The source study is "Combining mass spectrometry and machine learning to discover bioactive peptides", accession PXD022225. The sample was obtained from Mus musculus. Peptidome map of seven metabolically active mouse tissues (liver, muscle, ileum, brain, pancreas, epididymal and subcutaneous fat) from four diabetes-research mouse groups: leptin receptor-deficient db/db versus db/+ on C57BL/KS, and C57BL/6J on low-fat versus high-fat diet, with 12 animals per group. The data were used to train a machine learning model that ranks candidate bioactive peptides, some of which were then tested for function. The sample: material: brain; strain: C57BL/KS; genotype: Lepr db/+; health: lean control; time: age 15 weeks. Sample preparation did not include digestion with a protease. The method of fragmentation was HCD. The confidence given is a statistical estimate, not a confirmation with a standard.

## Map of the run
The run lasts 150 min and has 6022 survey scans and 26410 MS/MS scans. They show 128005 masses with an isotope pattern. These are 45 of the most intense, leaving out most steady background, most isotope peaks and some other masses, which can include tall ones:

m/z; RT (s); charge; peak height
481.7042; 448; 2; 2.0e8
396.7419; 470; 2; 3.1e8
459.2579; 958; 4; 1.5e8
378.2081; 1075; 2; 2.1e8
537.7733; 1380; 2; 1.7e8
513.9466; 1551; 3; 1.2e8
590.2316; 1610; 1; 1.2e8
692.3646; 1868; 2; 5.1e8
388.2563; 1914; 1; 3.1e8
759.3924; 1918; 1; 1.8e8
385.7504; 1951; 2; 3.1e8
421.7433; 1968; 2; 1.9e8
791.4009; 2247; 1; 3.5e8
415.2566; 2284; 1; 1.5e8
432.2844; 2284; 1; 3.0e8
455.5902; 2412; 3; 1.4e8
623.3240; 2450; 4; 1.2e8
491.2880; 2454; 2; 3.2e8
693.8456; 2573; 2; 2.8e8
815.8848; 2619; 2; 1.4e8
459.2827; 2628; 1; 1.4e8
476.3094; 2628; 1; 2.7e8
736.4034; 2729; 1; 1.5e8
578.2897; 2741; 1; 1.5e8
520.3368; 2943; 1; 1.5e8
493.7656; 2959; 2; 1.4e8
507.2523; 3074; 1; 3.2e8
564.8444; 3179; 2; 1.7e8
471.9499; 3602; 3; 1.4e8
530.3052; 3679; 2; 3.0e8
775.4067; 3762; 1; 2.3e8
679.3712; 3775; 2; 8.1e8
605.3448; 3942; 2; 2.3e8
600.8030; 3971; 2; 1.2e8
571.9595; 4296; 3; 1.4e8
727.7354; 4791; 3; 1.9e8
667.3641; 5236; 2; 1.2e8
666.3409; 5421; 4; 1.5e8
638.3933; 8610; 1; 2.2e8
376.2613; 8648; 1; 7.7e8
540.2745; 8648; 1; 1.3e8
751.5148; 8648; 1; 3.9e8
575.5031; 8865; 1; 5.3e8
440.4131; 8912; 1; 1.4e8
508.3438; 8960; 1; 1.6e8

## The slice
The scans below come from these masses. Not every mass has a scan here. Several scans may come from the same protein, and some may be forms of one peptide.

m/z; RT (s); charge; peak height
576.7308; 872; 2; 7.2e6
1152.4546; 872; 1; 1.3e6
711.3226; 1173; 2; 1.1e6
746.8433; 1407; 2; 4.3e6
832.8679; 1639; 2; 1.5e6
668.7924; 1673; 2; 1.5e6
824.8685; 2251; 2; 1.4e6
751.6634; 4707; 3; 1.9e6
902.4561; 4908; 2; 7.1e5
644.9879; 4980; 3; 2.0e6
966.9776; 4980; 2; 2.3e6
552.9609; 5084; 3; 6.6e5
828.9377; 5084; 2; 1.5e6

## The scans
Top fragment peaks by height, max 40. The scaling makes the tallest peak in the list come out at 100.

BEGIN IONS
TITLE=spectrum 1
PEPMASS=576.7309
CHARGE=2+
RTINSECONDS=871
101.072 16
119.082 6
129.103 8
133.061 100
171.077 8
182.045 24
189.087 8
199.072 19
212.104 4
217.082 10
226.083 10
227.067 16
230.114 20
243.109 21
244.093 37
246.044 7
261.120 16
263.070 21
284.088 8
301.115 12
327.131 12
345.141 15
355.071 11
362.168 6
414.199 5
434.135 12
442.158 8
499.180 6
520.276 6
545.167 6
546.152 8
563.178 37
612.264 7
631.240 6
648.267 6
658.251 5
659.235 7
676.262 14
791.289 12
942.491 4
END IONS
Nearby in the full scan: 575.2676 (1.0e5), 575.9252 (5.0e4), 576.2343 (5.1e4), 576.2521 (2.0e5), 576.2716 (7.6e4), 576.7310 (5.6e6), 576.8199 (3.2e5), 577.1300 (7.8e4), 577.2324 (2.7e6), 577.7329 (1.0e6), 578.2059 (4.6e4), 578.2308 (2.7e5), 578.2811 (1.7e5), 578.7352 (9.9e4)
Likeliest peptide: DM(ox)GNEIDTQN
Estimated confidence: 99%
Competing matches: none close
Peak identities:
m/z 133.061: y1
m/z 563.178: b5
m/z 244.093: y2-NH3
m/z 243.109: y2-H2O
m/z 263.070: b2
m/z 230.114: internal TQ
m/z 199.072: b2-CH4SO
m/z 261.120: y2
m/z 101.072: immonium Q
m/z 345.141: y3-NH3
m/z 676.262: b6
m/z 791.289: b7
m/z 301.115: internal GNE
m/z 434.135: b4
m/z 217.082: internal DT
m/z 546.152: b5-NH3
m/z 189.087: internal DT-CO
m/z 612.264: b6-CH4SO
m/z 659.235: b6-NH3
m/z 362.168: y3
m/z 545.167: b5-H2O
m/z 648.267: a6
m/z 499.180: b5-CH4SO
m/z 414.199: internal GNEI
m/z 658.251: b6-H2O
m/z 212.104: internal TQ-H2O

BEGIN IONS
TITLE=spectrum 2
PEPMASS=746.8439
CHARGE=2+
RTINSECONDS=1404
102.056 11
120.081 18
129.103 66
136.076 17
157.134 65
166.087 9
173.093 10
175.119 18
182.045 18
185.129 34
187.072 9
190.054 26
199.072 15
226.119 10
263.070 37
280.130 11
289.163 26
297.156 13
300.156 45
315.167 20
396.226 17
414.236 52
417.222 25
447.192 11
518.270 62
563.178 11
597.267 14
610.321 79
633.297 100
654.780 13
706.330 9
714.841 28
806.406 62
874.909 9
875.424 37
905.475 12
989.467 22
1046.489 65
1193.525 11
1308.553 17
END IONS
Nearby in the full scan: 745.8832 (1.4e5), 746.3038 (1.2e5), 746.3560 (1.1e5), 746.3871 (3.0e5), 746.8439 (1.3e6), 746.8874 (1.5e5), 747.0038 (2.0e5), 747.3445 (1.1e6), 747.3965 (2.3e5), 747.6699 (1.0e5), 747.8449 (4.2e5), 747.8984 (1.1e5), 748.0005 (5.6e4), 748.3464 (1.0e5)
Likeliest peptide: ALDM(ox)GNEIDTQNR
Estimated confidence: 99%
Competing matches: none close
Peak identities:
m/z 633.297: y5
m/z 157.134: a2
m/z 1046.489: y9
m/z 518.270: y4
m/z 300.156: b3
m/z 875.424: y7
m/z 263.070: internal DM(ox)
m/z 185.129: b2
m/z 714.841: precursor-CH4SO++
m/z 289.163: y2
m/z 417.222: y3
m/z 989.467: y8
m/z 175.119: y1
m/z 1308.553: y11
m/z 597.267: y10++
m/z 654.780: y11++
m/z 447.192: b4
m/z 1193.525: y10
m/z 102.056: immonium E

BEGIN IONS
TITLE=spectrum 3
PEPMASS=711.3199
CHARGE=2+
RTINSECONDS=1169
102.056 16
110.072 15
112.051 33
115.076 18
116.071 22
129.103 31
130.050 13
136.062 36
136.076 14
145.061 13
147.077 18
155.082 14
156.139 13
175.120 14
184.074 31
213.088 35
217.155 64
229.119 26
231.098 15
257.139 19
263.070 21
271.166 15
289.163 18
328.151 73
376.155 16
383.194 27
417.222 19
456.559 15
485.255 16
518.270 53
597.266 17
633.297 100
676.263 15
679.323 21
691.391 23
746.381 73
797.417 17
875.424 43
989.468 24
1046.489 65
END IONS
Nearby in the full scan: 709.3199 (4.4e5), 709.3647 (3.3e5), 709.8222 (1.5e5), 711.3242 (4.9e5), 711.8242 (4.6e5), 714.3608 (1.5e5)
Compared with scan 2, this peptide measures about 71.05 Da lighter. Recurring here: that scan's y2, y3, y4, y5, y7, y8, y9 and y10++.
Likeliest peptide: LDM(ox)GNEIDTQNR
Estimated confidence: 90%
Competing matches: none close
Peak identities:
m/z 633.297: y5
m/z 746.381: y6
m/z 1046.489: y9
m/z 518.270: y4
m/z 875.424: y7
m/z 229.119: b2
m/z 989.468: y8
m/z 263.070: internal DM(ox)
m/z 679.323: precursor-CH4SO++
m/z 417.222: y3
m/z 289.163: y2
m/z 597.266: y10++
m/z 102.056: immonium E
m/z 376.155: b3
m/z 676.263: b6
m/z 175.120: y1

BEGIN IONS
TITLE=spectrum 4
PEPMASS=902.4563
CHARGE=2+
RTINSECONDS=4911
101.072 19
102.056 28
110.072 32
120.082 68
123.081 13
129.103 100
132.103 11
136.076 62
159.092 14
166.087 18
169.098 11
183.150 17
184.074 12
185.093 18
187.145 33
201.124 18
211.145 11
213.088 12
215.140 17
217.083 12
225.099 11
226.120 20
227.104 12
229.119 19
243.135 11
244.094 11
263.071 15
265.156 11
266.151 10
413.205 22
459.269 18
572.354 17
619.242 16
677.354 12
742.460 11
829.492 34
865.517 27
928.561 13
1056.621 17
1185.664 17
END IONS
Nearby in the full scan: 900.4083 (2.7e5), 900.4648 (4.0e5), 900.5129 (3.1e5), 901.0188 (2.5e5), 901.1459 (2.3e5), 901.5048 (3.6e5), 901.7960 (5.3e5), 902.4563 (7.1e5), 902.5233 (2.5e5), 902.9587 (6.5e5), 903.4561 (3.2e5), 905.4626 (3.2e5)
Likeliest peptide: M(ox)DENLEQVSGIIGNLR
Estimated confidence: 99%
Competing matches: none close
Peak identities:
m/z 829.492: y8
m/z 102.056: immonium E
m/z 101.072: immonium Q
m/z 459.269: y4
m/z 1185.664: y11
m/z 1056.621: y10
m/z 572.354: y5
m/z 619.242: b5
m/z 263.071: b2
m/z 928.561: y9
m/z 742.460: y7

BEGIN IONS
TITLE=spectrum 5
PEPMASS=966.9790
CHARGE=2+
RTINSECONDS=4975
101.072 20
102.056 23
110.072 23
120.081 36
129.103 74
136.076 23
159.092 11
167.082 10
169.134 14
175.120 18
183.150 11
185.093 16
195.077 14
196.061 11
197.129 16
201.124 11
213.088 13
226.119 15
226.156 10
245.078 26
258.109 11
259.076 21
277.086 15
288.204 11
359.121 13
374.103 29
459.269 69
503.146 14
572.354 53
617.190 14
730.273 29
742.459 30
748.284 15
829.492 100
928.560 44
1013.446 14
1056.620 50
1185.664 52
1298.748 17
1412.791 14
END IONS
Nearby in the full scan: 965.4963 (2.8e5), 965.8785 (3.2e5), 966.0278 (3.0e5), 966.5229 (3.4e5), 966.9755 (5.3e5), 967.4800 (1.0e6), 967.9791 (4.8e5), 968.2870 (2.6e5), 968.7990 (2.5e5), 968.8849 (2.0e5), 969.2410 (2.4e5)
Against scan 4, the neutral mass is about 129.05 Da heavier. The peaks in common include scan 4's y4, y5, y7, y8, y9, y10 and y11. Shifted by that mass: scan 4's b5 to 748.284 (b6 here).
Likeliest peptide: EM(ox)DENLEQVSGIIGNLR
Estimated confidence: 99%
Competing matches: none close
Peak identities:
m/z 829.492: y8
m/z 459.269: y4
m/z 572.354: y5
m/z 1185.664: y11
m/z 1056.620: y10
m/z 928.560: y9
m/z 742.459: y7
m/z 730.273: b6-H2O
m/z 374.103: b3-H2O
m/z 245.078: internal DE
m/z 102.056: a1
m/z 259.076: b2-H2O
m/z 101.072: immonium Q
m/z 175.120: y1
m/z 1298.748: y12
m/z 277.086: b2
m/z 748.284: b6
m/z 617.190: b5-H2O
m/z 503.146: b4-H2O
m/z 1412.791: y13
m/z 213.088: b2-CH4SO
m/z 359.121: internal DEN
m/z 258.109: internal EQ
m/z 288.204: y2

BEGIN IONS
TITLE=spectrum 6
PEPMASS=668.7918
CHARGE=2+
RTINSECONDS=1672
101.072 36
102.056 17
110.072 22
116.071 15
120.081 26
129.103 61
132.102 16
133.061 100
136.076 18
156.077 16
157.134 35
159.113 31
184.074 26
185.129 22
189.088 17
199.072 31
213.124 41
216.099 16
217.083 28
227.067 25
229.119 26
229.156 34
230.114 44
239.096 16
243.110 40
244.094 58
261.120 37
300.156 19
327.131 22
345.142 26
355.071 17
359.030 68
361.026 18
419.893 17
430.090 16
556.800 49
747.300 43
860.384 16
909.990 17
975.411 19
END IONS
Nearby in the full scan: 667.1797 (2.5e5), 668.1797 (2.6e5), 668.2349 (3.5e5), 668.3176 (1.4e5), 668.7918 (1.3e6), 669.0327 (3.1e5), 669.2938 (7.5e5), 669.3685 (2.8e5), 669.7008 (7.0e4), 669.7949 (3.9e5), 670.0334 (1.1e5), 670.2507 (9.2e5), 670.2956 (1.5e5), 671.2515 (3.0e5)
Against scan 2, this peptide measures about 156.10 Da lighter. Shared peaks include that scan's b2 and b3. Moved by the same mass: scan 2's y2 to 133.061 (y1 here), y3 to 261.120 (y2 here).
Likeliest peptide: ALDM(ox)GNEIDTQN
Estimated confidence: 99%
Competing matches: none close
Peak identities:
m/z 133.061: y1
m/z 244.094: y2-NH3
m/z 747.300: b7
m/z 243.110: y2-H2O
m/z 261.120: y2
m/z 101.072: immonium Q
m/z 157.134: a2
m/z 345.142: y3-NH3
m/z 185.129: b2
m/z 300.156: b3
m/z 975.411: b9
m/z 102.056: immonium E
m/z 860.384: b8

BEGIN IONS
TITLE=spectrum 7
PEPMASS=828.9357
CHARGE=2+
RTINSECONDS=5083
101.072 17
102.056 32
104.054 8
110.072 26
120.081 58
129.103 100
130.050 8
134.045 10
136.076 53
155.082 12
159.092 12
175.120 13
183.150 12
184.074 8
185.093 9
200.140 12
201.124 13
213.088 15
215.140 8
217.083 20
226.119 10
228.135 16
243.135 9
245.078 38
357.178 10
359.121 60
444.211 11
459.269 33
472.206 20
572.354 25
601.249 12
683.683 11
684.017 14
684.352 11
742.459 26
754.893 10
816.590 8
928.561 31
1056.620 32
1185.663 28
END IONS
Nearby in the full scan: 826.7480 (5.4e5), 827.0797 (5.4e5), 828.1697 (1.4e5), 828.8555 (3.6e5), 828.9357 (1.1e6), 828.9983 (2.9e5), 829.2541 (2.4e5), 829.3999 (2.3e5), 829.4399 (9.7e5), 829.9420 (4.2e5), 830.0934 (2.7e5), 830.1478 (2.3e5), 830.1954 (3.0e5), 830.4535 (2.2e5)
Relative to scan 4, the neutral mass is about 147.04 Da lighter. Shared peaks include that scan's y4, y5, y7, y9, y10 and y11. Moved by the same mass: scan 4's b5 to 472.206 (b4 here).
Likeliest peptide: DENLEQVSGIIGNLR
Estimated confidence: 99%
Competing matches: none close
Peak identities:
m/z 359.121: b3
m/z 245.078: b2
m/z 459.269: y4
m/z 102.056: immonium E
m/z 1056.620: y10
m/z 928.561: y9
m/z 1185.663: y11
m/z 742.459: y7
m/z 572.354: y5
m/z 472.206: b4
m/z 217.083: a2
m/z 101.072: immonium Q
m/z 175.120: y1
m/z 601.249: b5
m/z 444.211: a4
m/z 357.178: internal ENL

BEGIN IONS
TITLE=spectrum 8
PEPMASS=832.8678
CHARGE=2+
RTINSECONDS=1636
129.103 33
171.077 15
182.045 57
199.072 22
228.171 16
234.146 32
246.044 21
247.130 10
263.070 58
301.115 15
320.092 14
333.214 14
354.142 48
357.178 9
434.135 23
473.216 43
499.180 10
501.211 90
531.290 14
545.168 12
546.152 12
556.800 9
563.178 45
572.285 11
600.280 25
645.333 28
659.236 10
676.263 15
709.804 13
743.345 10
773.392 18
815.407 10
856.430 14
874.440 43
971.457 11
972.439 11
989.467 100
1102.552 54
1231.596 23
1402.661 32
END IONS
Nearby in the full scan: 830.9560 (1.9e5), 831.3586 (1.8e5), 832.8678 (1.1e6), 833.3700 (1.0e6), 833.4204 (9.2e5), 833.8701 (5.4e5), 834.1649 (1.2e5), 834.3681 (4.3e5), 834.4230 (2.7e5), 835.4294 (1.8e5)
Compared with scan 1, this peptide measures about 512.27 Da heavier. Shared peaks include scan 1's b2, b4, b5 and b6. Moved by the same mass: that scan's y1 to 645.333 (y5 here), y2 to 773.392 (y6 here), y3 to 874.440 (y7 here).
Likeliest peptide: DM(ox)GNEIDTQNRQID
Estimated confidence: 99%
Competing matches: none close
Peak identities:
m/z 989.467: y8
m/z 263.070: b2
m/z 1102.552: y9
m/z 563.178: b5
m/z 874.440: y7
m/z 1402.661: y12
m/z 645.333: y5
m/z 434.135: b4
m/z 1231.596: y10
m/z 199.072: b2-CH4SO
m/z 773.392: y6
m/z 301.115: internal GNE
m/z 676.263: b6
m/z 531.290: y4
m/z 856.430: y7-H2O
m/z 320.092: b3
m/z 709.804: b12++
m/z 545.168: b5-H2O
m/z 546.152: b5-NH3
m/z 972.439: y8-NH3
m/z 971.457: y8-H2O
m/z 247.130: y2
m/z 499.180: b5-CH4SO
m/z 659.236: b6-NH3
m/z 357.178: y3-H2O

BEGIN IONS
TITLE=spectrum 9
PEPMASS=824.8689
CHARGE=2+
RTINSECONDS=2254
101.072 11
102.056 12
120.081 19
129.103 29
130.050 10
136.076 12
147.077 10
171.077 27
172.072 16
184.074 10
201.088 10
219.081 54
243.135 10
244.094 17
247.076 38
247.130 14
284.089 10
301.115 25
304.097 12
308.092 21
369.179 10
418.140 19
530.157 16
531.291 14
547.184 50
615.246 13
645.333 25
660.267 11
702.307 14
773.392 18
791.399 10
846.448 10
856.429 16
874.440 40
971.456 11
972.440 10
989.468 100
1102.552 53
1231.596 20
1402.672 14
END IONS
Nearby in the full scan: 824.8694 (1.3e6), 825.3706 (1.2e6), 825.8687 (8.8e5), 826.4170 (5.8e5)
Against scan 8, the neutral mass is about 16.00 Da lighter. The peaks in common include scan 8's y4, y5, y6, y7, y8, y9, y10 and y12. Moved by the same mass: that scan's b2 to 247.076, b3 to 304.097, b4 to 418.140, b5 to 547.184, b6 to 660.267.
Likeliest peptide: DMGNEIDTQNRQID
Estimated confidence: 99%
Competing matches: none close
Peak identities:
m/z 989.468: y8
m/z 219.081: a2
m/z 1102.552: y9
m/z 547.184: b5
m/z 874.440: y7
m/z 247.076: b2
m/z 301.115: internal GNE
m/z 645.333: y5
m/z 1231.596: y10
m/z 418.140: b4
m/z 773.392: y6
m/z 244.094: internal NE
m/z 172.072: internal GN
m/z 856.429: y7-H2O
m/z 530.157: b5-NH3
m/z 247.130: y2
m/z 531.291: y4
m/z 1402.672: y12
m/z 102.056: immonium E
m/z 304.097: b3
m/z 660.267: b6
m/z 101.072: immonium Q
m/z 971.456: y8-H2O
m/z 243.135: internal EI
m/z 972.440: y8-NH3

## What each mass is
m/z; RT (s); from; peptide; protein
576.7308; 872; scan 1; DM(ox)GNEIDTQN; Snap25
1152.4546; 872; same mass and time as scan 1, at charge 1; DM(ox)GNEIDTQN; Snap25
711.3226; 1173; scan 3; LDM(ox)GNEIDTQNR; Snap25
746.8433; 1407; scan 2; ALDM(ox)GNEIDTQNR; Snap25
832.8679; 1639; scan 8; DM(ox)GNEIDTQNRQID; Snap25
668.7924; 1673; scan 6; ALDM(ox)GNEIDTQN; Snap25
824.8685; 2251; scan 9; DMGNEIDTQNRQID; Snap25
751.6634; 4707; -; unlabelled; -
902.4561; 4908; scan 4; M(ox)DENLEQVSGIIGNLR; Snap25
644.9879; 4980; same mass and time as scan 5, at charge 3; EM(ox)DENLEQVSGIIGNLR; Snap25
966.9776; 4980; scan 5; EM(ox)DENLEQVSGIIGNLR; Snap25
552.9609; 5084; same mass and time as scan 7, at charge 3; DENLEQVSGIIGNLR; Snap25
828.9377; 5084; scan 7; DENLEQVSGIIGNLR; Snap25

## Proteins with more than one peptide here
- Scans 1, 2, 3, 4, 5, 6, 7, 8 and 9: 8 peptides of Synaptosomal-associated protein 25 (Snap25, P60879). These scans cover residues 145-161 and 164-179 of its 206 residues.